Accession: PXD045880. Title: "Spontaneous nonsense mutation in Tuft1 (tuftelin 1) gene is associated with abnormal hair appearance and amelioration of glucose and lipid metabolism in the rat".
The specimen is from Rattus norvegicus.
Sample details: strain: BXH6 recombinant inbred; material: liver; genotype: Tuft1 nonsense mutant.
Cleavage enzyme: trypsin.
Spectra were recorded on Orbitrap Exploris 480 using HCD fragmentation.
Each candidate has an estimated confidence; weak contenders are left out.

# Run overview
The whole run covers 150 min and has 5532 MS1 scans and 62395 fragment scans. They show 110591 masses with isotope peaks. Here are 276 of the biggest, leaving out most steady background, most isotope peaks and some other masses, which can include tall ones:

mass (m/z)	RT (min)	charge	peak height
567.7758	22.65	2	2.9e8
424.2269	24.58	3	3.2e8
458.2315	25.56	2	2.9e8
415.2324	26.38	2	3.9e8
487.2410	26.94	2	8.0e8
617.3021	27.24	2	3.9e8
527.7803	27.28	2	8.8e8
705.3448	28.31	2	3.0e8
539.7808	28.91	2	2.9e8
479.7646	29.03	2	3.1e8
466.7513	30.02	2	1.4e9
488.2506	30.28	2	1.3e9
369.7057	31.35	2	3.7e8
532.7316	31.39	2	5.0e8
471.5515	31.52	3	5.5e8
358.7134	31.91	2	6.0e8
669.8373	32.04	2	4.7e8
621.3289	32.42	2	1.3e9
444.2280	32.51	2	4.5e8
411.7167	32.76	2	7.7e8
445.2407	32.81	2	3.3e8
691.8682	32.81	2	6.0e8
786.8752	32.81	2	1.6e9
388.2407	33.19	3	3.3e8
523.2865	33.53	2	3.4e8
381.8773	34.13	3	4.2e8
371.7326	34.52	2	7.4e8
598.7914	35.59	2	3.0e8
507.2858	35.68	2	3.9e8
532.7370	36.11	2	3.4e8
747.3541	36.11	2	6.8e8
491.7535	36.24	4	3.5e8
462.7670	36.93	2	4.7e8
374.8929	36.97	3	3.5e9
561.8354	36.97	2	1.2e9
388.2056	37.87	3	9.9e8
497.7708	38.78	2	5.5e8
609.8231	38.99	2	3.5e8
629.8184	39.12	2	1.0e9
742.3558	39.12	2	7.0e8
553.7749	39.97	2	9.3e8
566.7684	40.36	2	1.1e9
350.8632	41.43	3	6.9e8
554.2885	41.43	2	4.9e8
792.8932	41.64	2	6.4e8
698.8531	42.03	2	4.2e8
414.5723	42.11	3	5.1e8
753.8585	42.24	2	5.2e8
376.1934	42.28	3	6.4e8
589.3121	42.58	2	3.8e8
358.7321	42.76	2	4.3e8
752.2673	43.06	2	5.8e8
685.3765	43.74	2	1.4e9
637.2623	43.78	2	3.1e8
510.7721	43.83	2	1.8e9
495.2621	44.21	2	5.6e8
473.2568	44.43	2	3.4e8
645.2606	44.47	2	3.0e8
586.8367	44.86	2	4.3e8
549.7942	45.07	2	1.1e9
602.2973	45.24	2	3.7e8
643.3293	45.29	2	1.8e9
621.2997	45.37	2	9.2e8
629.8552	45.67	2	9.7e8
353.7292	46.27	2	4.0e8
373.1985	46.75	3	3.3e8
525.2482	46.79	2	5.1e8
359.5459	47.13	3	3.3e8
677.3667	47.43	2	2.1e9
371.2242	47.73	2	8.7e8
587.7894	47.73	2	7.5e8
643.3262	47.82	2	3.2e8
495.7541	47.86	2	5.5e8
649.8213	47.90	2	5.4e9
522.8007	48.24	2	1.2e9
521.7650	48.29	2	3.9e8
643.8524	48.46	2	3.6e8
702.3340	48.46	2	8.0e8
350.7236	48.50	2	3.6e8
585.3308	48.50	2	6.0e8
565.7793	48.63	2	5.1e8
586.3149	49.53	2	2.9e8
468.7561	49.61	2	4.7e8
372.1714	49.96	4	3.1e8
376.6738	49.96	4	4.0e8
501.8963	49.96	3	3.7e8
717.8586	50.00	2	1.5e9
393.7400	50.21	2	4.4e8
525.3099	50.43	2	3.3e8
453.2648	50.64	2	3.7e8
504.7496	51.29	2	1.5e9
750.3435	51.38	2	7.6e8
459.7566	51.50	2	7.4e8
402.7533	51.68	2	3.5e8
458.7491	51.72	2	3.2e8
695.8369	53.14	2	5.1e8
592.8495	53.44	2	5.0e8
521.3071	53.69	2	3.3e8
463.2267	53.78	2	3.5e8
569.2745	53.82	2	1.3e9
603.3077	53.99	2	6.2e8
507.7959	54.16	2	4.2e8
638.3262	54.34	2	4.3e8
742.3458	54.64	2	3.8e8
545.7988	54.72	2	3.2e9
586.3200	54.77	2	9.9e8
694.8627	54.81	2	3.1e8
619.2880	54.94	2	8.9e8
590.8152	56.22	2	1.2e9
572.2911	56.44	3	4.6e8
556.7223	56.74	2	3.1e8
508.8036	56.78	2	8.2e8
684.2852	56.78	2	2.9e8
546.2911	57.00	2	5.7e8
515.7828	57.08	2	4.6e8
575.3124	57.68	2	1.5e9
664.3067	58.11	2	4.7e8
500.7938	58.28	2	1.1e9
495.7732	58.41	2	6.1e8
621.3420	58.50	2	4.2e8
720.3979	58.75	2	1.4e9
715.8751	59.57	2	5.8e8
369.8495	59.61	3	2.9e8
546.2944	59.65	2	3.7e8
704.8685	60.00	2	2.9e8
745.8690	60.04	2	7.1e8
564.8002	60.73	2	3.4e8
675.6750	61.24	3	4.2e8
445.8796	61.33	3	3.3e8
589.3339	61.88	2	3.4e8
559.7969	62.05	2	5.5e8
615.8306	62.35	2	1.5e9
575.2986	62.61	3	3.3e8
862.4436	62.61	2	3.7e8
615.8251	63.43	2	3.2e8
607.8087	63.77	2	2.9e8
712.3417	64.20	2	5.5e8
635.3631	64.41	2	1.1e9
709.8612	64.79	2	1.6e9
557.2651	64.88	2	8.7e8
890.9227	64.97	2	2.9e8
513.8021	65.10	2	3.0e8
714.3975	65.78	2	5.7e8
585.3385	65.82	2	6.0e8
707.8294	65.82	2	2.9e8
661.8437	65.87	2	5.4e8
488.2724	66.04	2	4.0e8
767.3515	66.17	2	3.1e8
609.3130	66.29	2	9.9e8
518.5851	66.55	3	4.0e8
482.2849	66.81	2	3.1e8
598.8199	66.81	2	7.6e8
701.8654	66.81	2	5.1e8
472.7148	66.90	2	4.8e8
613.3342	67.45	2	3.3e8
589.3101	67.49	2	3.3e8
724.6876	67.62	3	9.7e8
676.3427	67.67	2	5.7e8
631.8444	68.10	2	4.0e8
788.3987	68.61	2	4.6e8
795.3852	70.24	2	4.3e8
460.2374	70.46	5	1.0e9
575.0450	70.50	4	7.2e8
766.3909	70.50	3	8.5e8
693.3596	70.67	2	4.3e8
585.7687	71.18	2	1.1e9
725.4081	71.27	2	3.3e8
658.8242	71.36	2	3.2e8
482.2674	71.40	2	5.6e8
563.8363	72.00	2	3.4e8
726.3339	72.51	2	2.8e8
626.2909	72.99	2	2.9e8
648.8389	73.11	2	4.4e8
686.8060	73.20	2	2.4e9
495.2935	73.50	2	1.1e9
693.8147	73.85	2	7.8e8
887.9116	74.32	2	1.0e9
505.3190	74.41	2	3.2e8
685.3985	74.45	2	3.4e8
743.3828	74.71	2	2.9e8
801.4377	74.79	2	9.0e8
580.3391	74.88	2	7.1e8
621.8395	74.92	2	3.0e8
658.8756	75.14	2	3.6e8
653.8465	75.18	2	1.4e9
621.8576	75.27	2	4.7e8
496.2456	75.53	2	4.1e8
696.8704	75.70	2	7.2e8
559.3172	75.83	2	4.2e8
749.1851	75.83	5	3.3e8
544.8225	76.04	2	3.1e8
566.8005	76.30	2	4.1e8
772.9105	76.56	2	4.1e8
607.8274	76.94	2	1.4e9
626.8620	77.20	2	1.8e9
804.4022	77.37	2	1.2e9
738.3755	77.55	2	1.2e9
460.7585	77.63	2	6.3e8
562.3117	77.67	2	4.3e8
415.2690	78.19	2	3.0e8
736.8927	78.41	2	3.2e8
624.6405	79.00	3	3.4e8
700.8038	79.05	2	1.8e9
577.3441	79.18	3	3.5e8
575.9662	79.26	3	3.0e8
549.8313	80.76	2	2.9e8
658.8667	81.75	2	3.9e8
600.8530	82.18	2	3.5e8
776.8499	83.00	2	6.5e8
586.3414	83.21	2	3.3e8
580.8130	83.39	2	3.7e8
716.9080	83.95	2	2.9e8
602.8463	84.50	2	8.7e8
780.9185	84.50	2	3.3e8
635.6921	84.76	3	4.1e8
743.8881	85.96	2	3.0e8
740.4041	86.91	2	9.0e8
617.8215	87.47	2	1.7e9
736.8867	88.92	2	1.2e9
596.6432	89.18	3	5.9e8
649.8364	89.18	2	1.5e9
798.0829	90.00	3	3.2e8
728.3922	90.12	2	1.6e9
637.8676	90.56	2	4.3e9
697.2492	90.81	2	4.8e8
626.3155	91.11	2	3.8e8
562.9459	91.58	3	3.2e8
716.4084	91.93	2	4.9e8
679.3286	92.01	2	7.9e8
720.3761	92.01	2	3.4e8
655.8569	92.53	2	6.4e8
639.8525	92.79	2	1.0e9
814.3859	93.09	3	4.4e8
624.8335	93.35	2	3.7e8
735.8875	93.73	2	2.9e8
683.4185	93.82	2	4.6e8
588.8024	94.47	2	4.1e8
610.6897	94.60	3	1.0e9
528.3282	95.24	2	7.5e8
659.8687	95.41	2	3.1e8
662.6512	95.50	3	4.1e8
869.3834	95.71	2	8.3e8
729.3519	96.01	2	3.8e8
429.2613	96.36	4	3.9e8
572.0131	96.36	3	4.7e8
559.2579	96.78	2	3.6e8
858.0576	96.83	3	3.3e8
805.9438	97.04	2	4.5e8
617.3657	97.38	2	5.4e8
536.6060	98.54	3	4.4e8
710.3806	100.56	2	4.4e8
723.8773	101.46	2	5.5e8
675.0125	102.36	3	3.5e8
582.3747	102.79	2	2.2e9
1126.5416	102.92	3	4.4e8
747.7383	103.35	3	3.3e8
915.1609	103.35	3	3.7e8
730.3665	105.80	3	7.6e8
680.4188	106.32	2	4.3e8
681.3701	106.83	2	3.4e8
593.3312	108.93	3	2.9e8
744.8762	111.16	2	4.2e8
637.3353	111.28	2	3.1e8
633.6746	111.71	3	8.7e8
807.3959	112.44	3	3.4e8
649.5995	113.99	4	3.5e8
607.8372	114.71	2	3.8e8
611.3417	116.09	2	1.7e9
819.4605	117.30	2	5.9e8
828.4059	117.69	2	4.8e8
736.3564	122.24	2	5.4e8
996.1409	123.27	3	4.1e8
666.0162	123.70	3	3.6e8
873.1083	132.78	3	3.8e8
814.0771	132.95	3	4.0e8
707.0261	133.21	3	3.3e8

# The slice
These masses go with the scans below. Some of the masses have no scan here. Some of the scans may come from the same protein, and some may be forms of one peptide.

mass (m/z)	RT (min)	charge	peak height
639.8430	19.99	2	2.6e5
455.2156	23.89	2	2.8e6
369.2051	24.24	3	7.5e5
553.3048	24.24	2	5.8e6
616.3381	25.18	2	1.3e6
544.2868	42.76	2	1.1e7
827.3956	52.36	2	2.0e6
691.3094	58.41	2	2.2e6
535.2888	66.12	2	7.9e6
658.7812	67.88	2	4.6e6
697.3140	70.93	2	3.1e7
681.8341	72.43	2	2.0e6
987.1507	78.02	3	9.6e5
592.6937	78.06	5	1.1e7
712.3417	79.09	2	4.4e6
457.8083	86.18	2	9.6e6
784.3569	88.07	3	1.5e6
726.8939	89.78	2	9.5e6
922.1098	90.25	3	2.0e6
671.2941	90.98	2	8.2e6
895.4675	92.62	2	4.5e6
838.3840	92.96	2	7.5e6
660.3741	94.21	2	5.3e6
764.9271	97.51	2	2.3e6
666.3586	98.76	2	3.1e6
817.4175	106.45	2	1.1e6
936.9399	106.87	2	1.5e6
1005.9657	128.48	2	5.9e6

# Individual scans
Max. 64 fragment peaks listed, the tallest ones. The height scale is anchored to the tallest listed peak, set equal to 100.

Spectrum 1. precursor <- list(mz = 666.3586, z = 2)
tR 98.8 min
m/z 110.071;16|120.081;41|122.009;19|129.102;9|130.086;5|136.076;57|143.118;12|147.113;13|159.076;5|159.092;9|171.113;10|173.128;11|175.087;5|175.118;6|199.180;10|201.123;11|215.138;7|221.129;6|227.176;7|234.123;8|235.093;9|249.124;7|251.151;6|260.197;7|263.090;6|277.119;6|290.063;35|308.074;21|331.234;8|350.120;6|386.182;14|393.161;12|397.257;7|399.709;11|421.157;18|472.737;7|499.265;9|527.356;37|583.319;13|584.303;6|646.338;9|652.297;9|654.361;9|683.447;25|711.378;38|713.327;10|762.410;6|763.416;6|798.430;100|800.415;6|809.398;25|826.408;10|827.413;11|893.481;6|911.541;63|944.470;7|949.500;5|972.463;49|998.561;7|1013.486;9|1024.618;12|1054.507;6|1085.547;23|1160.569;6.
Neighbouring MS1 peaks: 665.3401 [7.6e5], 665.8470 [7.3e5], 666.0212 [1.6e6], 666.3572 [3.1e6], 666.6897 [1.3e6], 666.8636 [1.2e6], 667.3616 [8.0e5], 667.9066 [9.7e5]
Candidate: ASC[Methylthio]LLDGVPVALK, probability 99%
Fragment matches:
| m/z | ion |
|---|---|
| 527.356 | y5 |
| 290.063 | b3-H2O |
| 683.447 | y7 |
| 308.074 | b3 |
| 421.157 | b4 |
| 147.113 | y1 |
| 393.161 | a4 |
| 129.102 | y1-H2O |
| 331.234 | y3 |
| 260.197 | y2 |
| 350.120 | int SC[Methylthio]L |
| 1054.507 | b11-H2O |
| 159.076 | b2 |
| 130.086 | y1-NH3 |

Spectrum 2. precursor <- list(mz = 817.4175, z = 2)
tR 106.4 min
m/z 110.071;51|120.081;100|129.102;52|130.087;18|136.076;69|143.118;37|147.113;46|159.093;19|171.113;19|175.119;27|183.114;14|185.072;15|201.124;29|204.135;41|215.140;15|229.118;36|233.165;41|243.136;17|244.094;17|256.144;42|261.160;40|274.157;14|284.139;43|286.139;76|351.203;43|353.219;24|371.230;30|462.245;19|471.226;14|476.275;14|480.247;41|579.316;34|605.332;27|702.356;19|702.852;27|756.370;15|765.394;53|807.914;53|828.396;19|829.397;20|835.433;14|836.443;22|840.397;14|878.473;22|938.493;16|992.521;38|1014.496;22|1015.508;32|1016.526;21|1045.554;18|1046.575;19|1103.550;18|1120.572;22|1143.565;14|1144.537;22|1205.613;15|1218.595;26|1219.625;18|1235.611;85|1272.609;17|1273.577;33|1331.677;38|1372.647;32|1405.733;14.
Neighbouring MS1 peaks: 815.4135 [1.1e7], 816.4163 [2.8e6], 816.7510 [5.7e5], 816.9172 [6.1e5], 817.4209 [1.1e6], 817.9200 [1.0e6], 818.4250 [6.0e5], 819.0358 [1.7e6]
Candidate: LDGIDQNLWVEFGK, probability 99%
Fragment matches:
| m/z | ion |
|---|---|
| 120.081 | imm F |
| 1235.611 | y10 |
| 286.139 | b3 |
| 765.394 | y6 |
| 129.102 | y1-H2O |
| 147.113 | y1 |
| 351.203 | y3 |
| 204.135 | y2 |
| 480.247 | y4 |
| 992.521 | y8 |
| 1331.677 | y11-NH3 |
| 143.118 | int GI-CO |
| 229.118 | b2 |
| 579.316 | y5 |
| 201.124 | a2 |
| 1218.595 | y10-NH3 |
| 878.473 | y7 |
| 1120.572 | y9 |
| 159.093 | imm W |
| 171.113 | int GI |
| 1103.550 | y9-NH3 |
| 130.087 | y1-NH3 |
| 244.094 | int DQ |

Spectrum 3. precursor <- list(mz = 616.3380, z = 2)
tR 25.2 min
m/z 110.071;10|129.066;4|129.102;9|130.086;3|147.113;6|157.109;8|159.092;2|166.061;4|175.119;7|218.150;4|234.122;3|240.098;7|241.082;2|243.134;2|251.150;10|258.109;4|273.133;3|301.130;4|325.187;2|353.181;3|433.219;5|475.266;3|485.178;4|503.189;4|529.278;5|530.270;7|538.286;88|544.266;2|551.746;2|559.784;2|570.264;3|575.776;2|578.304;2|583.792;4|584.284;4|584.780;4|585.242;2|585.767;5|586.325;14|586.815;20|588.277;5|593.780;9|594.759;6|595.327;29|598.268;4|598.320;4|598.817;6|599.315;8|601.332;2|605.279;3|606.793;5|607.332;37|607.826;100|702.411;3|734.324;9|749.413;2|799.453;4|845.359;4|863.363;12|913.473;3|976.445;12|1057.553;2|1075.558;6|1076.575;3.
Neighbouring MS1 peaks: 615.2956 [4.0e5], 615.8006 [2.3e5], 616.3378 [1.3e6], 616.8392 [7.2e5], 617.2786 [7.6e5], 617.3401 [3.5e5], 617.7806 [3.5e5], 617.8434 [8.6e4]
Candidate: RFELRPGSGGR, probability 95%
Fragment matches:
| m/z | ion |
|---|---|
| 607.826 | prec-NH3²⁺ |
| 538.286 | y10²⁺ |
| 607.332 | prec-H2O²⁺ |
| 157.109 | y1-H2O |
| 175.119 | y1 |
| 530.270 | y6 |
| 1075.558 | y10 |
| 433.219 | b3 |
| 529.278 | b10²⁺ |
| 799.453 | b6 |
| 702.411 | b5 |
| 243.134 | int EL |
| 1057.553 | b10 |
Apparently also in the isolation window: EQLEEEEEAK, 2+, precursor 617.28. Ions: y1 147.113, y2 218.150, b2 258.109, y5 605.279, y6 734.324, y7 863.363, y8 976.445

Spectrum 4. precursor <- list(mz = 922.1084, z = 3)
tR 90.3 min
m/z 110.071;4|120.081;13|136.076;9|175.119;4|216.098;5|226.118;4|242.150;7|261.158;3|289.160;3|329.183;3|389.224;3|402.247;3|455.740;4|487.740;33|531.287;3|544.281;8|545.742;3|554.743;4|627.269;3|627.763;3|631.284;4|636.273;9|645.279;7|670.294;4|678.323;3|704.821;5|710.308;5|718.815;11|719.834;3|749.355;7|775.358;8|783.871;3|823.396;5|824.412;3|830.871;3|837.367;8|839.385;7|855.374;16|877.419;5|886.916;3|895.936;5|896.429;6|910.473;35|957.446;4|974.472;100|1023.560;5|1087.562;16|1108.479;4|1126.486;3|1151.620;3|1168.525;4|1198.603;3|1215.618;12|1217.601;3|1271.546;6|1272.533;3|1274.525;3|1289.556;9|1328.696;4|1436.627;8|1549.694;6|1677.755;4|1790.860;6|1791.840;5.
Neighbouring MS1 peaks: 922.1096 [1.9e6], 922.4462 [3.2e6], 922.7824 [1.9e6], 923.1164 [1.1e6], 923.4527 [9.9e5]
Candidate: EQQHFGQPSSYFLQLPQAM[Oxidation]ELNR, probability 99%
Fragment matches:
| m/z | ion |
|---|---|
| 974.472 | y8 |
| 910.473 | y8-CH4SO |
| 487.740 | y8²⁺ |
| 1087.562 | y9 |
| 855.374 | b7 |
| 120.081 | imm F |
| 1215.618 | y10 |
| 718.815 | b12²⁺ |
| 636.273 | b11-H2O²⁺ |
| 136.076 | imm Y |
| 1289.556 | b11 |
| 1436.627 | b12 |
| 544.281 | y9²⁺ |
| 837.367 | b7-H2O |
| 775.358 | b13²⁺ |
| 839.385 | b14²⁺ |
| 242.150 | int LQ |
| 749.355 | y6 |
| 645.279 | b11²⁺ |
| 1271.546 | b11-H2O |
| 1790.860 | b15 |
| 1549.694 | b13 |
| 1023.560 | y9-CH4SO |
| 877.419 | y7 |
| 895.936 | b15²⁺ |
| 710.308 | b12-NH3²⁺ |
| 110.071 | imm H |
| 1328.696 | y11 |
| 670.294 | b5 |
| 1108.479 | b10-H2O |
| 957.446 | y8-NH3 |
| 554.743 | b10-H2O²⁺ |
| 1677.755 | b14 |
| 226.118 | int QP |
| 455.740 | y8-CH4SO²⁺ |
| 175.119 | y1 |
| 678.323 | y5 |
| 1151.620 | y10-CH4SO |
| 261.158 | int FL |
| 1198.603 | y10-NH3 |
| 886.916 | b15-H2O²⁺ |
| 1272.533 | b11-NH3 |
| 830.871 | b14-NH3²⁺ |
| 289.160 | y2 |
| 1126.486 | b10 |
| 402.247 | y3 |
| 531.287 | y4 |

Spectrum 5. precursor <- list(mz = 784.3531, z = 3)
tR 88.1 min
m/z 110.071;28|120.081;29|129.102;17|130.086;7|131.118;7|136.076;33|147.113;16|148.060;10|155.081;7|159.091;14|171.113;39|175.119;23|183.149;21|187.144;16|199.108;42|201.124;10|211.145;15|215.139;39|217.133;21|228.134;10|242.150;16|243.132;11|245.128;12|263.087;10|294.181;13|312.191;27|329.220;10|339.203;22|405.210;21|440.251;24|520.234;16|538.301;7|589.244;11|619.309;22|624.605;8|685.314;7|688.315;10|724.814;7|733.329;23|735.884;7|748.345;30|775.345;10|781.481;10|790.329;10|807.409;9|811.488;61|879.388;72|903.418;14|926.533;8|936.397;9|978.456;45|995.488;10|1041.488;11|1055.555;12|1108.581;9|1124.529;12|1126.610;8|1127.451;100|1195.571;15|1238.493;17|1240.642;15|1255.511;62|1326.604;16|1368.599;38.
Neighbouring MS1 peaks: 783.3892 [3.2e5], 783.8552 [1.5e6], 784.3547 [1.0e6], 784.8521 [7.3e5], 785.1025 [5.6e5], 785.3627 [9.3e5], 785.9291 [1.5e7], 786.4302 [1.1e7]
Candidate: EMPPSDKTPLQC[Methylthio]VMEVDTER, probability 99%
Fragment matches:
| m/z | ion |
|---|---|
| 1127.451 | y9 |
| 879.388 | y7 |
| 1255.511 | y10 |
| 978.456 | y8 |
| 1368.599 | y11 |
| 748.345 | y6 |
| 312.191 | int TPL |
| 440.251 | int TPLQ |
| 733.329 | y12²⁺ |
| 175.119 | y1 |
| 339.203 | int PLQ |
| 619.309 | y5 |
| 405.210 | y3 |
| 1238.493 | y10-NH3 |
| 520.234 | y4 |
| 294.181 | int TPL-H2O |
| 775.345 | y13-NH3²⁺ |
| 724.814 | y12-NH3²⁺ |

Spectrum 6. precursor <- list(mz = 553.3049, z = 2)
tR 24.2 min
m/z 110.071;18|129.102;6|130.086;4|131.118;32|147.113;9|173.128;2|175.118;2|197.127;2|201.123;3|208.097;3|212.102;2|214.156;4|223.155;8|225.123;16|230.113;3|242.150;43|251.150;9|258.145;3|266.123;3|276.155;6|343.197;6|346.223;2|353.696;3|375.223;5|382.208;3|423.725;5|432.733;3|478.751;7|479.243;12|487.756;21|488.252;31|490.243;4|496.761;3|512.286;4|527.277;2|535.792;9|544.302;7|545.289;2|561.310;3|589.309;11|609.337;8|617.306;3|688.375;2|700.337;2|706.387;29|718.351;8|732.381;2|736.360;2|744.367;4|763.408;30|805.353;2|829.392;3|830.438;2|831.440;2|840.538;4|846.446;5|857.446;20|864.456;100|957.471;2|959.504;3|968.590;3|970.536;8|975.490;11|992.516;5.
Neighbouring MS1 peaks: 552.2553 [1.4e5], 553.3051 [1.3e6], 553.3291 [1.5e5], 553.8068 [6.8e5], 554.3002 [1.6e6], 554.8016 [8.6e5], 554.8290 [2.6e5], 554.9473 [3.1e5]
Candidate: IQTGPPHVEK, probability 99%
Fragment matches:
| m/z | ion |
|---|---|
| 864.456 | y8 |
| 242.150 | b2 |
| 488.252 | y9-NH3²⁺ |
| 763.408 | y7 |
| 706.387 | y6 |
| 487.756 | y9-H2O²⁺ |
| 110.071 | imm H |
| 225.123 | b2-NH3 |
| 975.490 | y9-NH3 |
| 147.113 | y1 |
| 609.337 | y5 |
| 544.302 | prec-H2O²⁺ |
| 276.155 | y2 |
| 129.102 | y1-H2O |
| 343.197 | b3 |
| 375.223 | y3 |
| 423.725 | y8-H2O²⁺ |
| 992.516 | y9 |
| 846.446 | y8-H2O |
| 214.156 | a2 |
| 130.086 | y1-NH3 |
| 512.286 | y4 |
| 258.145 | y2-H2O |
| 230.113 | int QT |
| 432.733 | y8²⁺ |
| 353.696 | y6²⁺ |
| 496.761 | y9²⁺ |
| 382.208 | y7²⁺ |
| 212.102 | int QT-H2O |
| 688.375 | y6-H2O |

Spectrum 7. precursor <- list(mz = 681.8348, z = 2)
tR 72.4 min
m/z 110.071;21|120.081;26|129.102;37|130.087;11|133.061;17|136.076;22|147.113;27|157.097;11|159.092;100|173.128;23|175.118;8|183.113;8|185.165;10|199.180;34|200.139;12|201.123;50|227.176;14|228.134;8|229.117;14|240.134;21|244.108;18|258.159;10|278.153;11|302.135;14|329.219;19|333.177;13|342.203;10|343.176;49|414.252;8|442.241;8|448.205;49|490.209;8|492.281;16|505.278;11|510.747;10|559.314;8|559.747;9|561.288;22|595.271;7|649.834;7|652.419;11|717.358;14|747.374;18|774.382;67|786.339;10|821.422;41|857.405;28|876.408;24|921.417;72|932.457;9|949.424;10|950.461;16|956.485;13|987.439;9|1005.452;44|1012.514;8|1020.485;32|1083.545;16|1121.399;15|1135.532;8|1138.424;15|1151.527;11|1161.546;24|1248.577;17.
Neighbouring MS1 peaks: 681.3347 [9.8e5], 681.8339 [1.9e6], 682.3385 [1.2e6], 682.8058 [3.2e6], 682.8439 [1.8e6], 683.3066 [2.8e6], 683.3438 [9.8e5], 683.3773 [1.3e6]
Candidate: VGWVM[Oxidation]GPDNIMK, probability 99%
Fragment matches:
| m/z | ion |
|---|---|
| 159.092 | imm W |
| 921.417 | y8 |
| 774.382 | y7 |
| 343.176 | b3 |
| 129.102 | a2 |
| 1020.485 | y9 |
| 147.113 | y1 |
| 717.358 | y6 |
| 956.485 | y9-CH4SO |
| 130.087 | y1-NH3 |
| 278.153 | y2 |
| 157.097 | b2 |
| 505.278 | y4 |
| 510.747 | y9²⁺ |
| 490.209 | int GWVM[Oxidation] |
| 414.252 | a4 |
| 442.241 | b4 |
| 649.834 | prec-CH4SO²⁺ |
| 595.271 | y10-NH3²⁺ |

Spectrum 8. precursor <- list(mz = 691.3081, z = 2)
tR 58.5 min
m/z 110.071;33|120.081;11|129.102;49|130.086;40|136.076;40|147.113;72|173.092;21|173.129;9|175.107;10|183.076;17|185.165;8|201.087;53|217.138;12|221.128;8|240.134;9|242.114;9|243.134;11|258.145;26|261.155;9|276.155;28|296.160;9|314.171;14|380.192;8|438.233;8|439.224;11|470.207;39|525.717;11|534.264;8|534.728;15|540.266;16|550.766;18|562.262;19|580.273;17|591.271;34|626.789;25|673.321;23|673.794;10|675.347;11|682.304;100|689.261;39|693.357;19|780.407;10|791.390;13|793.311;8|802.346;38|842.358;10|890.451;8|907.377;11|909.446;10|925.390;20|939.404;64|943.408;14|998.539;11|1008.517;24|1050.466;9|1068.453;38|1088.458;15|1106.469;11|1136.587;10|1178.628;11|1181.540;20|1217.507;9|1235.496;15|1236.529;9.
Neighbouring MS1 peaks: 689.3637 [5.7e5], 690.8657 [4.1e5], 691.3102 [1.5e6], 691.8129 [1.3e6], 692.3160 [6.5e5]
Candidate: EALEHLC[Methylthio]TYEK, probability 99%
Fragment matches:
| m/z | ion |
|---|---|
| 682.304 | prec-H2O²⁺ |
| 147.113 | y1 |
| 939.404 | y7 |
| 201.087 | b2 |
| 129.102 | y1-H2O |
| 130.086 | y1-NH3 |
| 136.076 | imm Y |
| 689.261 | y5 |
| 470.207 | y7²⁺ |
| 1068.453 | y8 |
| 802.346 | y6 |
| 591.271 | y9²⁺ |
| 110.071 | imm H |
| 276.155 | y2 |
| 258.145 | y2-H2O |
| 626.789 | y10²⁺ |
| 173.092 | a2 |
| 1181.540 | y9 |
| 925.390 | b8-H2O |
| 693.357 | b6 |
| 562.262 | b5-H2O |
| 183.076 | b2-H2O |
| 580.273 | b5 |
| 540.266 | y4 |
| 1235.496 | b10 |
| 534.728 | y8²⁺ |
| 1088.458 | b9-H2O |
| 314.171 | b3 |
| 943.408 | b8 |
| 675.347 | b6-H2O |
| 525.717 | y8-H2O²⁺ |
| 439.224 | y3 |
| 1106.469 | b9 |
| 243.134 | int LE |
| 842.358 | b7 |
| 1217.507 | b10-H2O |
| 296.160 | b3-H2O |
| 380.192 | int LEH |

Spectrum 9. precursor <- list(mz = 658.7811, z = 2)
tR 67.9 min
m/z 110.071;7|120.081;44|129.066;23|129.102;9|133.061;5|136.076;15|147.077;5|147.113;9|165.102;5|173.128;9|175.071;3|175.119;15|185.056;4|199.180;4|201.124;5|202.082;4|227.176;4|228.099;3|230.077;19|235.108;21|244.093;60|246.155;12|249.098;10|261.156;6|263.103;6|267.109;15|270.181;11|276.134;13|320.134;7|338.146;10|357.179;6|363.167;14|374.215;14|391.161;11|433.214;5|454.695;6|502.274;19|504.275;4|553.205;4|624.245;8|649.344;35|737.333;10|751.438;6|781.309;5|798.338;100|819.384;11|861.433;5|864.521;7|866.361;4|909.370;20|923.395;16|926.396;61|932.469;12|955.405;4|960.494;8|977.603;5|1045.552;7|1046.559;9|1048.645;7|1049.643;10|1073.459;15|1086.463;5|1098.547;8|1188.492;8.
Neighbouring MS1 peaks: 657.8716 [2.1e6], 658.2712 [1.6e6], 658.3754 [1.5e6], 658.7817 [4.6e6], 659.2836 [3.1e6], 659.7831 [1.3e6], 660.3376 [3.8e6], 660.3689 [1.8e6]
Candidate: GADFQC[Methylthio]FQQAR, probability 99%
Fragment matches:
| m/z | ion |
|---|---|
| 798.338 | y6 |
| 926.396 | y7 |
| 244.093 | b3 |
| 120.081 | imm F |
| 649.344 | y5 |
| 129.066 | b2 |
| 235.108 | int DF-CO |
| 909.370 | y7-NH3 |
| 502.274 | y4 |
| 1073.459 | y8 |
| 175.119 | y1 |
| 363.167 | a4 |
| 374.215 | y3 |
| 276.134 | int FQ |
| 246.155 | y2 |
| 391.161 | b4 |
| 1188.492 | y9 |
| 263.103 | int DF |
| 781.309 | y6-NH3 |
Apparently also in the isolation window: EHALLAYTLGVK, 2+, precursor 657.88. Ions: y1 147.113, b2 267.109, b3 338.146, y7 751.438, y8 864.521, y9 977.603, y10 1048.645

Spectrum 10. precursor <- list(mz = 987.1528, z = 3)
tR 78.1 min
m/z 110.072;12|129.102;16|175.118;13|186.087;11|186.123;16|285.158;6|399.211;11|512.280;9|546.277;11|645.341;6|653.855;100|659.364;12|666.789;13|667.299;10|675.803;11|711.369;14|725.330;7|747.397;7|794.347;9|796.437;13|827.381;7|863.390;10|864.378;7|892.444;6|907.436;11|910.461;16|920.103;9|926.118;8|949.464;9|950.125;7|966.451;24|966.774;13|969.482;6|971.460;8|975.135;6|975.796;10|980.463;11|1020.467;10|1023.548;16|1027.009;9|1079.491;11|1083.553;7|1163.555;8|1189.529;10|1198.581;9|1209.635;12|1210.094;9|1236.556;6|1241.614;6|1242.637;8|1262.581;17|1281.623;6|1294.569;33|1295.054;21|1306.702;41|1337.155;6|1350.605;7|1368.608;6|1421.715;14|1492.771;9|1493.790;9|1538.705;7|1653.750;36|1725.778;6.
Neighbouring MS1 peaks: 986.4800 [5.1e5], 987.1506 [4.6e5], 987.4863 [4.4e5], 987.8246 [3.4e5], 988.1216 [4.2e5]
Candidate: IAQNDHDLGDTSTVADPSVINHLFSHR, probability 99%
Fragment matches:
| m/z | ion |
|---|---|
| 653.855 | y11²⁺ |
| 1306.702 | y11 |
| 1653.750 | b16 |
| 1023.548 | y8 |
| 910.461 | y7 |
| 1421.715 | y12 |
| 711.369 | y12²⁺ |
| 796.437 | y6 |
| 175.118 | y1 |
| 659.364 | y5 |
| 110.072 | imm H |
| 1209.635 | y10 |
| 1079.491 | b10 |
| 546.277 | y4 |
| 399.211 | y3 |
| 675.803 | b13-H2O²⁺ |
| 907.436 | b8 |
| 1198.581 | b23-H2O²⁺ |
| 794.347 | b7 |
| 1027.009 | y19²⁺ |
| 1492.771 | y13 |
| 512.280 | y8²⁺ |
| 725.330 | b14-H2O²⁺ |
| 827.381 | b16²⁺ |
| 1350.605 | b13-H2O |
| 1538.705 | b15 |
| 1083.553 | y20²⁺ |
| 892.444 | y7-H2O |
| 1368.608 | b13 |
| 645.341 | y11-NH3²⁺ |

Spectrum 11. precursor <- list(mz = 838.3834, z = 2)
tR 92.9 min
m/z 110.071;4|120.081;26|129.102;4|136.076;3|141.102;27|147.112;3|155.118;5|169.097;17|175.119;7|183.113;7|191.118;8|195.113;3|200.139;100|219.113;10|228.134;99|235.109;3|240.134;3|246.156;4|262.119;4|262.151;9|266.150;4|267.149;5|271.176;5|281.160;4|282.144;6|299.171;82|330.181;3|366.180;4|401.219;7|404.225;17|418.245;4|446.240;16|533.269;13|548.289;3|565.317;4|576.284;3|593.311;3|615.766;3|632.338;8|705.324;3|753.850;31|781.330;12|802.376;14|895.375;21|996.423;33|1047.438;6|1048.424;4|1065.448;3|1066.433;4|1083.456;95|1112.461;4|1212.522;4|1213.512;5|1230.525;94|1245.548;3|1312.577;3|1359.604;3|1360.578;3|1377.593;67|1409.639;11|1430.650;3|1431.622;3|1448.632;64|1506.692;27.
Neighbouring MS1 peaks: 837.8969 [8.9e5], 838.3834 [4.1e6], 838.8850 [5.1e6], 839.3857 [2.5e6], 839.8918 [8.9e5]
Candidate: NIAFFSTNC[Methylthio]VEGTAR, probability 99%
Fragment matches:
| m/z | ion |
|---|---|
| 200.139 | a2 |
| 228.134 | b2 |
| 1083.456 | y10 |
| 1230.525 | y11 |
| 299.171 | b3 |
| 1377.593 | y12 |
| 1448.632 | y13 |
| 996.423 | y9 |
| 120.081 | imm F |
| 895.375 | y8 |
| 404.225 | y4 |
| 446.240 | b4 |
| 533.269 | y5 |
| 781.330 | y7 |
| 219.113 | int AF |
| 632.338 | y6 |
| 191.118 | int AF-CO |
| 175.119 | y1 |
| 282.144 | b3-NH3 |
| 271.176 | a3 |
| 246.156 | y2 |
| 281.160 | b3-H2O |
| 1212.522 | y11-H2O |
| 565.317 | a5 |
| 366.180 | int AFF |
| 1066.433 | y10-NH3 |
| 418.245 | a4 |
| 593.311 | b5 |
| 615.766 | y11²⁺ |
| 1065.448 | y10-H2O |
| 1360.578 | y12-NH3 |
| 576.284 | b5-NH3 |
| 235.109 | int FS |
| 330.181 | y3-NH3 |

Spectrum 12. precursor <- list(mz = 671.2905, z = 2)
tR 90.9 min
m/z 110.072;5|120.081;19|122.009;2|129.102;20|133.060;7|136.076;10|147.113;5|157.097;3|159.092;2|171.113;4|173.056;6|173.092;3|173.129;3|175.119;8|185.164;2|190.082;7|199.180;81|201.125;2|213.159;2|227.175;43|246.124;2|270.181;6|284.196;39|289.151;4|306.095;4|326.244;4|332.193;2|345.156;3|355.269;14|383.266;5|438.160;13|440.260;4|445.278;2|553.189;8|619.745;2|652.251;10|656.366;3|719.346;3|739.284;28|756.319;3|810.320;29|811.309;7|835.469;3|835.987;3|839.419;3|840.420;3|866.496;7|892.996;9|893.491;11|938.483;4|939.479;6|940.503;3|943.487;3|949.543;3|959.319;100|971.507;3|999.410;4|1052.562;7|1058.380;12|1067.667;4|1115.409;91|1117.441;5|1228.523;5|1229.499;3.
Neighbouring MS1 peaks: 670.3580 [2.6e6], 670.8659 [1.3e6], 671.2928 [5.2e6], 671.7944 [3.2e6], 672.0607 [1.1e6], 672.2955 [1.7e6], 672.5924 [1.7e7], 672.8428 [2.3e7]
Candidate: LLGVC[Methylthio]ASVDNC[Methylthio]R, probability 99%
Fragment matches:
| m/z | ion |
|---|---|
| 959.319 | y8 |
| 1115.409 | y10 |
| 199.180 | a2 |
| 227.175 | b2 |
| 284.196 | b3 |
| 810.320 | y7 |
| 739.284 | y6 |
| 129.102 | int GV-CO |
| 355.269 | a4 |
| 438.160 | y3 |
| 1058.380 | y9 |
| 652.251 | y5 |
| 553.189 | y4 |
| 175.119 | y1 |
| 270.181 | int LGV |
| 383.266 | b4 |
| 306.095 | int GVC[Methylthio] |
| 171.113 | int LG |
| 157.097 | int GV |

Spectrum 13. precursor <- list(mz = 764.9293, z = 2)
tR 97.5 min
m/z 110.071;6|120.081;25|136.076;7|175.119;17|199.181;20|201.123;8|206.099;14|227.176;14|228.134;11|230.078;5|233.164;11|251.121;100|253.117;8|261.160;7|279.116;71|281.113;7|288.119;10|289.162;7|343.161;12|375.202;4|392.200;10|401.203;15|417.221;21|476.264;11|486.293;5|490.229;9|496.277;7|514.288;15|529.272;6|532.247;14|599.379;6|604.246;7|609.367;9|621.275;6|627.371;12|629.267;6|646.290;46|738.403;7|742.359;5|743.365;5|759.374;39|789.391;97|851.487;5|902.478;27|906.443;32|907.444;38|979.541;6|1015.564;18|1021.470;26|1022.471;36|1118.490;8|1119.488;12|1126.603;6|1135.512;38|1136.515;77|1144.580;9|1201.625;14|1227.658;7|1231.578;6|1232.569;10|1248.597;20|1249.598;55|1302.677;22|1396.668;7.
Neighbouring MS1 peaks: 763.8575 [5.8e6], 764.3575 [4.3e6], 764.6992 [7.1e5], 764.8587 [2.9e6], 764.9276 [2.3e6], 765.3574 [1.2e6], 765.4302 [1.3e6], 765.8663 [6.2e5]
Candidate: LLTGELLPTDGMIR, probability 99%
Fragment matches:
| m/z | ion |
|---|---|
| 789.391 | y7 |
| 902.478 | y8 |
| 1302.677 | y12 |
| 199.181 | a2 |
| 1015.564 | y9 |
| 175.119 | y1 |
| 401.203 | int LTGE |
| 514.288 | b5 |
| 1201.625 | y11 |
| 227.176 | b2 |
| 627.371 | b6 |
| 476.264 | y4 |
| 288.119 | int TGE |
| 609.367 | b6-H2O |
| 496.277 | b5-H2O |
| 1126.603 | y10-H2O |
| 599.379 | a6 |
| 486.293 | a5 |
Apparently also in the isolation window: MFLNDFLNDQNR, 2+, precursor 763.86. Ions: b2 279.116, y2 289.162, b3 392.200, y3 417.221, y4 532.247, b5 621.275, y5 646.290, y6 759.374, y7 906.443, y8 1021.470, y9 1135.512, y10 1248.597

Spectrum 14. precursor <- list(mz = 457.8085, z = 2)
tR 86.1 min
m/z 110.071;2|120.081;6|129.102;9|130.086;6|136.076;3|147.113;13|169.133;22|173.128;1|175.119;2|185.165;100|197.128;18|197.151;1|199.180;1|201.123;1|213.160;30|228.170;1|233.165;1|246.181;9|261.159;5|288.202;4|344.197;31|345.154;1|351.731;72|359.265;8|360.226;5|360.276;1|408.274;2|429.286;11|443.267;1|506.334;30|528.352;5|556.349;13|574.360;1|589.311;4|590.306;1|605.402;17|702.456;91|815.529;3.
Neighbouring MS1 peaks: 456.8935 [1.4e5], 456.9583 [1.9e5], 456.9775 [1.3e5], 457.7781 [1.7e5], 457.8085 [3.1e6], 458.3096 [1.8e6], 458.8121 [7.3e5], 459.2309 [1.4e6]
Candidate: VLPVFLVK, probability 99%
Fragment matches:
| m/z | ion |
|---|---|
| 185.165 | a2 |
| 702.456 | y6 |
| 351.731 | y6²⁺ |
| 344.197 | int PVF |
| 506.334 | y4 |
| 213.160 | b2 |
| 169.133 | int PV-CO |
| 197.128 | int PV |
| 605.402 | y5 |
| 147.113 | y1 |
| 556.349 | b5 |
| 246.181 | y2 |
| 129.102 | y1-H2O |
| 359.265 | y3 |
| 130.086 | y1-NH3 |
| 120.081 | imm F |
| 261.159 | int FL |
| 528.352 | a5 |
| 360.226 | int VFL |
| 408.274 | y7²⁺ |
| 228.170 | y2-H2O |
| 233.165 | int FL-CO |

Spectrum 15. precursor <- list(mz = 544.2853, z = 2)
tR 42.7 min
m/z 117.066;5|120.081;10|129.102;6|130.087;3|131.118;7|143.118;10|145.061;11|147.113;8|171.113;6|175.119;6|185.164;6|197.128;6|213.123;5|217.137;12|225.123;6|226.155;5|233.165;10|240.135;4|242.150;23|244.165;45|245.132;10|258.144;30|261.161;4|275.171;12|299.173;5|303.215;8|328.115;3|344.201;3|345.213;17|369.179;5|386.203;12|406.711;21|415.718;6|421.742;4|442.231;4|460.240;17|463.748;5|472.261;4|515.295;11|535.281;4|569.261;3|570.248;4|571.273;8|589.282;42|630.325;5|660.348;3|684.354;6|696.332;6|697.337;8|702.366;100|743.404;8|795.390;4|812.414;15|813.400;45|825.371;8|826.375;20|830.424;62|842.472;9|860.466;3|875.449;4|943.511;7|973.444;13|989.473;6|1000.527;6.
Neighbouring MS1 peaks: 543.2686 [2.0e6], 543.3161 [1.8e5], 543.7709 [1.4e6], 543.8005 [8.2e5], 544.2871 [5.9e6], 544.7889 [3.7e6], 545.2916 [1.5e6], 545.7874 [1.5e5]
Candidate: SGLQLEDTPK, probability 99%
Fragment matches:
| m/z | ion |
|---|---|
| 702.366 | y6 |
| 830.424 | y7 |
| 244.165 | y2 |
| 813.400 | y7-NH3 |
| 589.282 | y5 |
| 258.144 | b3 |
| 242.150 | int LQ |
| 406.711 | y7-H2O²⁺ |
| 460.240 | y4 |
| 345.213 | y3 |
| 812.414 | y7-H2O |
| 386.203 | b4 |
| 145.061 | b2 |
| 143.118 | int GL-CO |
| 571.273 | y5-H2O |
| 147.113 | y1 |
| 943.511 | y8 |
| 684.354 | y6-H2O |
| 129.102 | y1-H2O |
| 415.718 | y7²⁺ |
| 171.113 | int GL |
| 1000.527 | y9 |
| 226.155 | y2-H2O |
| 463.748 | y8-NH3²⁺ |
| 369.179 | b4-NH3 |
| 117.066 | a2 |
| 299.173 | int GLQ |
| 442.231 | y4-H2O |
| 472.261 | y8²⁺ |
| 240.135 | b3-H2O |
| 535.281 | prec-H2O²⁺ |
| 130.087 | y1-NH3 |

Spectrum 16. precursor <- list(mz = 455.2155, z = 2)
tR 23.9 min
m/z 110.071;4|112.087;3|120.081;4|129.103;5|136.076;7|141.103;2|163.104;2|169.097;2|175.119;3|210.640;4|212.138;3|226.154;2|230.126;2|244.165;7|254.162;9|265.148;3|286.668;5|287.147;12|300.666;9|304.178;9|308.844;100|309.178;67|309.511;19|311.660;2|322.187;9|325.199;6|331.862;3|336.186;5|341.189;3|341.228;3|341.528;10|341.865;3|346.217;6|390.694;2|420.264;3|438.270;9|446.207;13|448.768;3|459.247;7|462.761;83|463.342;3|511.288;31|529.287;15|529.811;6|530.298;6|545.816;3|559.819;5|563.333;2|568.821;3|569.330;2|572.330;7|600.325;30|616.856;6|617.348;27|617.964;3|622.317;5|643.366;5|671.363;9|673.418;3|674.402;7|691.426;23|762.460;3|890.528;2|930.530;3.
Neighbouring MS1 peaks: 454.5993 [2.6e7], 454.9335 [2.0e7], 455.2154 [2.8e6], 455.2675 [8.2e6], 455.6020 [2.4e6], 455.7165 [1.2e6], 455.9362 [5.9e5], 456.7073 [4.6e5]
Candidate: EGTYHFR, probability 70%
Fragment matches:
| m/z | ion |
|---|---|
| 446.207 | prec-H2O²⁺ |
| 304.178 | y2-H2O |
| 322.187 | y2 |
| 136.076 | imm Y |
| 459.247 | y3 |
| 622.317 | y4 |
| 110.071 | imm H |
| 120.081 | imm F |
| 112.087 | imm R-NH3 |
| 175.119 | y1 |
| 311.660 | y4²⁺ |
| 390.694 | y6²⁺ |

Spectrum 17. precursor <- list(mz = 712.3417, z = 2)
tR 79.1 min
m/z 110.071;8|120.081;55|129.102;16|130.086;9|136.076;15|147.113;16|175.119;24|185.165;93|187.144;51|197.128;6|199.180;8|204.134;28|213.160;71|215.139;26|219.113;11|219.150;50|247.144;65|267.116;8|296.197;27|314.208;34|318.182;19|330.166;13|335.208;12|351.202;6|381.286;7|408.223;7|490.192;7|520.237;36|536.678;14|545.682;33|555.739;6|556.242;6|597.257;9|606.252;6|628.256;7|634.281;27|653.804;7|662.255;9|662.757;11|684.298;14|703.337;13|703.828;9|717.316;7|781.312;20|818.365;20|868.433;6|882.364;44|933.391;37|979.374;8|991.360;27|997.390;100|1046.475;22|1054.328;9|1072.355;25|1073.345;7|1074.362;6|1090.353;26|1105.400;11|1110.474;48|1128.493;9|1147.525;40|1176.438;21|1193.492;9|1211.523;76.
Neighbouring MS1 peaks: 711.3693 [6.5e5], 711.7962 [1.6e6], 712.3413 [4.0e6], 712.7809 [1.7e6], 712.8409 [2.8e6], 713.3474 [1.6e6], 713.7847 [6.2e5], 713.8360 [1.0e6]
Candidate: VLTLDTM[Oxidation]NPC[Methylthio]VR, probability 99%
Fragment matches:
| m/z | ion |
|---|---|
| 997.390 | y8 |
| 185.165 | a2 |
| 1211.523 | y10 |
| 213.160 | b2 |
| 187.144 | int LT-CO |
| 1110.474 | y9 |
| 882.364 | y7 |
| 1147.525 | y10-CH4SO |
| 933.391 | y8-CH4SO |
| 520.237 | y4 |
| 314.208 | b3 |
| 634.281 | y5 |
| 296.197 | b3-H2O |
| 215.139 | int LT |
| 175.119 | y1 |
| 1046.475 | y9-CH4SO |
| 781.312 | y6 |
| 818.365 | y7-CH4SO |
| 330.166 | int TLD |
| 703.337 | prec-H2O²⁺ |
| 703.828 | prec-NH3²⁺ |
| 597.257 | y10-H2O²⁺ |
| 979.374 | y8-H2O |
| 653.804 | y11-H2O²⁺ |
| 490.192 | y8-H2O²⁺ |
| 717.316 | y6-CH4SO |
| 556.242 | y9²⁺ M+1 |
| 197.128 | int LT-H2O |
| 555.739 | y9²⁺ |

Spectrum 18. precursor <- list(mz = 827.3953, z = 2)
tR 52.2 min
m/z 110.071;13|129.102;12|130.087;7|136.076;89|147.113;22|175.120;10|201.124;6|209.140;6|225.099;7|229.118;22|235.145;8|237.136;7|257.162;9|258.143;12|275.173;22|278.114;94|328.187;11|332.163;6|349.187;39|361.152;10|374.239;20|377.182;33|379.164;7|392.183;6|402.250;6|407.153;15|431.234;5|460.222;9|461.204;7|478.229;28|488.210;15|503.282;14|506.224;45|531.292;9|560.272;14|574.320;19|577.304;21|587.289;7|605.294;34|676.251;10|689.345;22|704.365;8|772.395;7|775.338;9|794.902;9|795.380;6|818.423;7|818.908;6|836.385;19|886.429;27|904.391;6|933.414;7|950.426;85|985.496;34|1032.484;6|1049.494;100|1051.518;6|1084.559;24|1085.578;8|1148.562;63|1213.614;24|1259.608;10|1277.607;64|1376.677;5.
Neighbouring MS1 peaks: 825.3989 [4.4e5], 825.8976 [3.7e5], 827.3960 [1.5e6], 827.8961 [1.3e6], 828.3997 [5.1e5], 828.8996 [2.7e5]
Candidate: GGYVEVVNM[Oxidation]DAEVQK, probability 99%
Fragment matches:
| m/z | ion |
|---|---|
| 1049.494 | y9 |
| 278.114 | b3 |
| 136.076 | imm Y |
| 950.426 | y8 |
| 1277.607 | y11 |
| 1148.562 | y10 |
| 506.224 | b5 |
| 349.187 | a4 |
| 605.294 | b6 |
| 985.496 | y9-CH4SO |
| 377.182 | b4 |
| 478.229 | a5 |
| 886.429 | y8-CH4SO |
| 1213.614 | y11-CH4SO |
| 1084.559 | y10-CH4SO |
| 147.113 | y1 |
| 689.345 | y6 |
| 275.173 | y2 |
| 229.118 | int VE |
| 374.239 | y3 |
| 574.320 | y5 |
| 836.385 | y7 |
| 488.210 | b5-H2O |
| 503.282 | y4 |
| 258.143 | y2-NH3 |
| 129.102 | y1-H2O |
| 328.187 | int VEV |
| 361.152 | int VNM[Oxidation] |
| 257.162 | y2-H2O |
| 460.222 | int VVNM[Oxidation] |
| 704.365 | b7 |
| 587.289 | b6-H2O |
| 130.087 | y1-NH3 |
| 392.183 | int YVE |
| 201.124 | int VE-CO |
| 1376.677 | y12 |

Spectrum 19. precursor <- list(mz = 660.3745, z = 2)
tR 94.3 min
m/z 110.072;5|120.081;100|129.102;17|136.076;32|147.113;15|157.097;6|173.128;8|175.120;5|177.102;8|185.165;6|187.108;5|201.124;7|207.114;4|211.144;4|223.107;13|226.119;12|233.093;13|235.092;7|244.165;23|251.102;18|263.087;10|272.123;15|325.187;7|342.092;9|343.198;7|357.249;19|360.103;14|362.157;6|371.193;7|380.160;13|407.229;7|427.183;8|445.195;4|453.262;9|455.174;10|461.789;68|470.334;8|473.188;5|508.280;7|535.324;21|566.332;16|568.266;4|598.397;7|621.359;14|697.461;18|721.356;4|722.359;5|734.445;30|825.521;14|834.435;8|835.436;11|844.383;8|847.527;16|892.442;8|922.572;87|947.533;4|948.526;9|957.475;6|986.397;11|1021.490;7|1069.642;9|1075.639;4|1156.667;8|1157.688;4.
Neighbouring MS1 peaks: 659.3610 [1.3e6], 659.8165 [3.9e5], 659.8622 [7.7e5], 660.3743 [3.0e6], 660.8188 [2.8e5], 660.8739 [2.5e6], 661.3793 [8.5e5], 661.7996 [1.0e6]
Candidate: YSFPQVQLPLK, probability 99%
Fragment matches:
| m/z | ion |
|---|---|
| 120.081 | imm F |
| 922.572 | y8 |
| 461.789 | y8²⁺ |
| 136.076 | imm Y |
| 535.324 | y9²⁺ |
| 357.249 | y3 |
| 697.461 | y6 |
| 251.102 | b2 |
| 129.102 | y1-H2O |
| 566.332 | int PQVQL |
| 147.113 | y1 |
| 825.521 | y7 |
| 223.107 | a2 |
| 233.093 | b2-H2O |
| 380.160 | b3-H2O |
| 226.119 | int PQ |
| 1069.642 | y9 |
| 470.334 | y4 |
| 1156.667 | y10 |
| 325.187 | int PQV |
| 598.397 | y5 |
| 211.144 | int LP |
Apparently also in the isolation window: GVDVIIEM[Oxidation]LANK, 2+, precursor 659.36. Ions: b2 157.097, b3 272.123, b4 371.193, y6 721.356, y7 834.435

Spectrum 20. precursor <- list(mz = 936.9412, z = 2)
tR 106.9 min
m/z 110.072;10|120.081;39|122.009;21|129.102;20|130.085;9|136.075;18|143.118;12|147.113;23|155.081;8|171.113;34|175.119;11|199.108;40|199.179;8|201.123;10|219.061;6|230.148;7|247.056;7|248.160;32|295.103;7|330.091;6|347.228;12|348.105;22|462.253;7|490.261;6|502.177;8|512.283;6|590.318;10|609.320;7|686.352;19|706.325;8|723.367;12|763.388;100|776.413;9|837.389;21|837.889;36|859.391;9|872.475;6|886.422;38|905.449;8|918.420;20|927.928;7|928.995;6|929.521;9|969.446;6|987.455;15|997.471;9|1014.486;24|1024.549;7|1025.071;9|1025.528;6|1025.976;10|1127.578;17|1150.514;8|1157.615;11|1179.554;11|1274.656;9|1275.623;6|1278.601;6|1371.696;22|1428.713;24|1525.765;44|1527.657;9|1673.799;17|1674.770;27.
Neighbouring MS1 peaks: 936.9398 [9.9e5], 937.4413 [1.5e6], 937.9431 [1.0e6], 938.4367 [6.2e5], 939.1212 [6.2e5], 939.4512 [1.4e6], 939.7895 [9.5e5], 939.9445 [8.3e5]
Candidate: TPC[Methylthio]PGPFLQYNFDVTK, probability 99%
Fragment matches:
| m/z | ion |
|---|---|
| 763.388 | y13²⁺ |
| 1525.765 | y13 |
| 199.108 | b2 |
| 120.081 | imm F |
| 886.422 | y7 |
| 837.889 | y14²⁺ |
| 171.113 | a2 |
| 248.160 | y2 |
| 1674.770 | y14 |
| 1014.486 | y8 |
| 1428.713 | y12 |
| 147.113 | y1 |
| 348.105 | b3 |
| 1371.696 | y11 |
| 129.102 | y1-H2O |
| 686.352 | y11²⁺ |
| 136.075 | imm Y |
| 1127.578 | y9 |
| 987.455 | b9 |
| 723.367 | y6 |
| 347.228 | y3 |
| 201.123 | int VT |
| 997.471 | y8-NH3 |
| 1274.656 | y10 |
| 130.085 | y1-NH3 |
| 859.391 | b8 |
| 1150.514 | b10 |
| 155.081 | int PG |
| 502.177 | b5 |
| 927.928 | prec-H2O²⁺ |
| 462.253 | y4 |
| 247.056 | int PC[Methylthio] |
| 609.320 | y5 |
| 230.148 | y2-H2O |
| 512.283 | int PGPFL |
| 969.446 | b9-H2O |
| 219.061 | int PC[Methylthio]-CO |
| 330.091 | b3-H2O |

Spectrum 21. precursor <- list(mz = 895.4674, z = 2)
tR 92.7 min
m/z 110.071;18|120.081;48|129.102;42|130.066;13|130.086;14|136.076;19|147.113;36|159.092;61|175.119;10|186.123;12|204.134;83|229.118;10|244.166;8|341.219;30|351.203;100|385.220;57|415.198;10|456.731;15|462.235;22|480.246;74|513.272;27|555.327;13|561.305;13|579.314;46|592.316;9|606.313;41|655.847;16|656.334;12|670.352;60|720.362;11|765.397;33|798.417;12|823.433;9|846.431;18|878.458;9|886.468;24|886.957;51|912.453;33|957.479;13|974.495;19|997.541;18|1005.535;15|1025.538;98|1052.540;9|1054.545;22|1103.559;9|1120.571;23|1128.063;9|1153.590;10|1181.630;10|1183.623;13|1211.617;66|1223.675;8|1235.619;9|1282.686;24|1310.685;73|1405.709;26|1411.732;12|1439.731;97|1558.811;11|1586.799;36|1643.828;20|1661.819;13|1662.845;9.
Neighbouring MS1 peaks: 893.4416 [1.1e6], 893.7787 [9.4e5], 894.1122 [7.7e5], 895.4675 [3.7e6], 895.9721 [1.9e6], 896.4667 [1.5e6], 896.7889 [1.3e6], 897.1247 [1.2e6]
Against scan 2, this peptide measures about 156.10 Da heavier. Shared peaks include that scan's y1, y2, y3, y4, y5, y6 and y9. Moved by the same mass: scan 2's b2 to 385.220 (b3 here).
Candidate: RLDGIDQNLWVEFGK, probability 99%
Fragment matches:
| m/z | ion |
|---|---|
| 351.203 | y3 |
| 1025.538 | b9 |
| 1439.731 | b12 |
| 204.134 | y2 |
| 480.246 | y4 |
| 1310.685 | b11 |
| 1211.617 | b10 |
| 159.092 | imm W |
| 670.352 | b6 |
| 385.220 | b3 |
| 886.957 | prec-NH3²⁺ |
| 120.081 | imm F |
| 579.314 | y5 |
| 129.102 | y1-H2O |
| 606.313 | b10²⁺ |
| 147.113 | y1 |
| 1586.799 | b13 |
| 912.453 | b8 |
| 765.397 | y6 |
| 513.272 | b9²⁺ |
| 1405.709 | y12 |
| 1282.686 | a11 |
| 886.468 | prec-H2O²⁺ |
| 1120.571 | y9 |
| 462.235 | y4-H2O |
| 1643.828 | b14 |
| 997.541 | a9 |
| 655.847 | b11²⁺ |
| 456.731 | b8²⁺ |
| 130.086 | y1-NH3 |
| 1183.623 | a10 |
| 555.327 | b5 |
| 561.305 | y5-H2O |
| 798.417 | b7 |
| 186.123 | y2-H2O |
| 1411.732 | a12 |
| 720.362 | b12²⁺ |
| 1558.811 | a13 |
| 415.198 | int WVE |
| 229.118 | int LD |
| 1103.559 | y9-NH3 |

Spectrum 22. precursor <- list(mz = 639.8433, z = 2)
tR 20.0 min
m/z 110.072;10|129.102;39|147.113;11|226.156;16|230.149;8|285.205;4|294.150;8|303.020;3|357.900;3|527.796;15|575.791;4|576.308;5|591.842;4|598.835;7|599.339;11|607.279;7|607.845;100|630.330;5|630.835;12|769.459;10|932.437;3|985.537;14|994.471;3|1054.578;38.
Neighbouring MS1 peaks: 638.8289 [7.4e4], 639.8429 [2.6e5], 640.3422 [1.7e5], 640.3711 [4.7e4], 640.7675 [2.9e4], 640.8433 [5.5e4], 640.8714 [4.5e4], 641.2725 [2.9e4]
Candidate: KREEILSEM[Oxidation]K, probability 99%
Fragment matches:
| m/z | ion |
|---|---|
| 607.845 | prec-CH4SO²⁺ |
| 129.102 | y1-H2O |
| 985.537 | b8 |
| 630.835 | prec-H2O²⁺ |
| 147.113 | y1 |
| 769.459 | b6 |
| 230.149 | y2-CH4SO |
| 294.150 | y2 |
| 285.205 | b2 |
| 575.791 | y9²⁺ |
| 994.471 | y8 |

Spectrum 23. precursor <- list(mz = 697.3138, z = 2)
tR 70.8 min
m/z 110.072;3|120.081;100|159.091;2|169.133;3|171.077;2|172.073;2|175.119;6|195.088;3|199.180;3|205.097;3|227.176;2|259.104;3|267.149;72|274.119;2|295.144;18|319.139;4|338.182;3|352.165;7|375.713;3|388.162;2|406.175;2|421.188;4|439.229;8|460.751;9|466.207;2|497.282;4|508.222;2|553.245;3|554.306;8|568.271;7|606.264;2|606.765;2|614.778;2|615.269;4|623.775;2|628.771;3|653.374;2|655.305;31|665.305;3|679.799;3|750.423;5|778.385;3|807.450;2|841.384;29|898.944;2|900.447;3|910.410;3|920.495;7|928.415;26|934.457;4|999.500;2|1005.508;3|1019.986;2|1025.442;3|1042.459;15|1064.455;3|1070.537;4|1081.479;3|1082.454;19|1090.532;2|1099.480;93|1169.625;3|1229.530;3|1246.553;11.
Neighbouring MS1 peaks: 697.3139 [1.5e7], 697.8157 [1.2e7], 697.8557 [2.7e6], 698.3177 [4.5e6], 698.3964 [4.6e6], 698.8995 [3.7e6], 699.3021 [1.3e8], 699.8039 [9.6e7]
Candidate: FFGNSWSETYR, probability 99%
Fragment matches:
| m/z | ion |
|---|---|
| 120.081 | imm F |
| 1099.480 | y9 |
| 267.149 | a2 |
| 655.305 | y5 |
| 841.384 | y6 |
| 928.415 | y7 |
| 1082.454 | y9-NH3 |
| 295.144 | b2 |
| 1042.459 | y8 |
| 1246.553 | y10 |
| 439.229 | y3 |
| 352.165 | b3 |
| 568.271 | y4 |
| 175.119 | y1 |
| 319.139 | int FGN |
| 615.269 | y10-NH3²⁺ |
| 205.097 | int FG |
| 1229.530 | y10-NH3 |
| 338.182 | y2 |
| 259.104 | int GNS |
| 910.410 | y7-H2O |
| 553.245 | b5 |
| 159.091 | imm W |
| 614.778 | y10-H2O²⁺ |
| 388.162 | int NSW |
| 623.775 | y10²⁺ |
| 466.207 | b4 |
| 172.073 | int GN |
| 406.175 | int FGNS |
| 274.119 | int SW |

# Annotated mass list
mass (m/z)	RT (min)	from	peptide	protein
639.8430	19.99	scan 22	KREEILSEM[Oxidation]K	A1cf
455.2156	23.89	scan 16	EGTYHFR (uncertain)	Gpt, if the peptide is right
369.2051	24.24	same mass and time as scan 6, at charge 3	IQTGPPHVEK	Oplah
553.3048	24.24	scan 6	IQTGPPHVEK	Oplah
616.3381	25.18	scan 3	RFELRPGSGGR	Oplah
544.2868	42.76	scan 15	SGLQLEDTPK	Oplah
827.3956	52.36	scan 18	GGYVEVVNM[Oxidation]DAEVQK	Gpt
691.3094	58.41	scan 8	EALEHLC[Methylthio]TYEK	Naa15
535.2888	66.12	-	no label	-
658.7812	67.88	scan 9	GADFQC[Methylthio]FQQAR	Col18a1
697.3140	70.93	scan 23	FFGNSWSETYR	Akr7a2
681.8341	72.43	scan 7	VGWVM[Oxidation]GPDNIMK	Kyat1
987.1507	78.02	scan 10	IAQNDHDLGDTSTVADPSVINHLFSHR	Acss2
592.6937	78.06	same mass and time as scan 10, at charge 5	IAQNDHDLGDTSTVADPSVINHLFSHR	Acss2
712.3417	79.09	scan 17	VLTLDTM[Oxidation]NPC[Methylthio]VR	Gpt
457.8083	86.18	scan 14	VLPVFLVK	Slc67a1
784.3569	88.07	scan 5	EMPPSDKTPLQC[Methylthio]VMEVDTER	Abcf2
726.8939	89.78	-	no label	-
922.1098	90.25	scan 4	EQQHFGQPSSYFLQLPQAM[Oxidation]ELNR	Kyat1
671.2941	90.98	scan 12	LLGVC[Methylthio]ASVDNC[Methylthio]R	A1cf
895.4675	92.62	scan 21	RLDGIDQNLWVEFGK	Kyat1
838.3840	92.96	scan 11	NIAFFSTNC[Methylthio]VEGTAR	Atp1a1
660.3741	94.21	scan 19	YSFPQVQLPLK	Gpt
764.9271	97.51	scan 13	LLTGELLPTDGMIR	Abcf2
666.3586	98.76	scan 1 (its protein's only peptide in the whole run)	ASC[Methylthio]LLDGVPVALK	Nek7 (rests on one peptide)
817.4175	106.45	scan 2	LDGIDQNLWVEFGK	Kyat1
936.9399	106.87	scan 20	TPC[Methylthio]PGPFLQYNFDVTK	Acss2
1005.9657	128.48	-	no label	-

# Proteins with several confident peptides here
- Scans 2, 4, 7 and 21: 4 peptides of Kynurenine--oxoglutarate transaminase 1 (Kyat1, Q08415). These scans cover residues 9-23, 256-267 and 295-317 of its 423 residues.
- Scans 3, 6 and 15: 3 peptides of 5-oxoprolinase (Oplah, P97608). These scans cover residues 642-661 and 1161-1171 of its 1288 residues.
- Scans 5 and 13: 2 peptides of ATP binding cassette subfamily F member 2 (Abcf2, A0A096MIV5). These scans cover residues 154-173 and 446-459 of its 627 residues.
- Scans 10 and 20: 2 peptides of Propionate--CoA ligase (Acss2, A0A8I6GJ11). These scans cover residues 87-102 and 697-723 of its 728 residues.
- Scans 12 and 22: 2 peptides of APOBEC1 complementation factor (A1cf, Q923K9). These scans cover residues 126-137 and 148-157 of its 594 residues.
- Scans 17, 18 and 19: 3 peptides of Alanine aminotransferase 1 (Gpt, P25409). These scans cover residues 20-31, 324-338 and 413-423 of its 496 residues. Scan 16 may belong here too.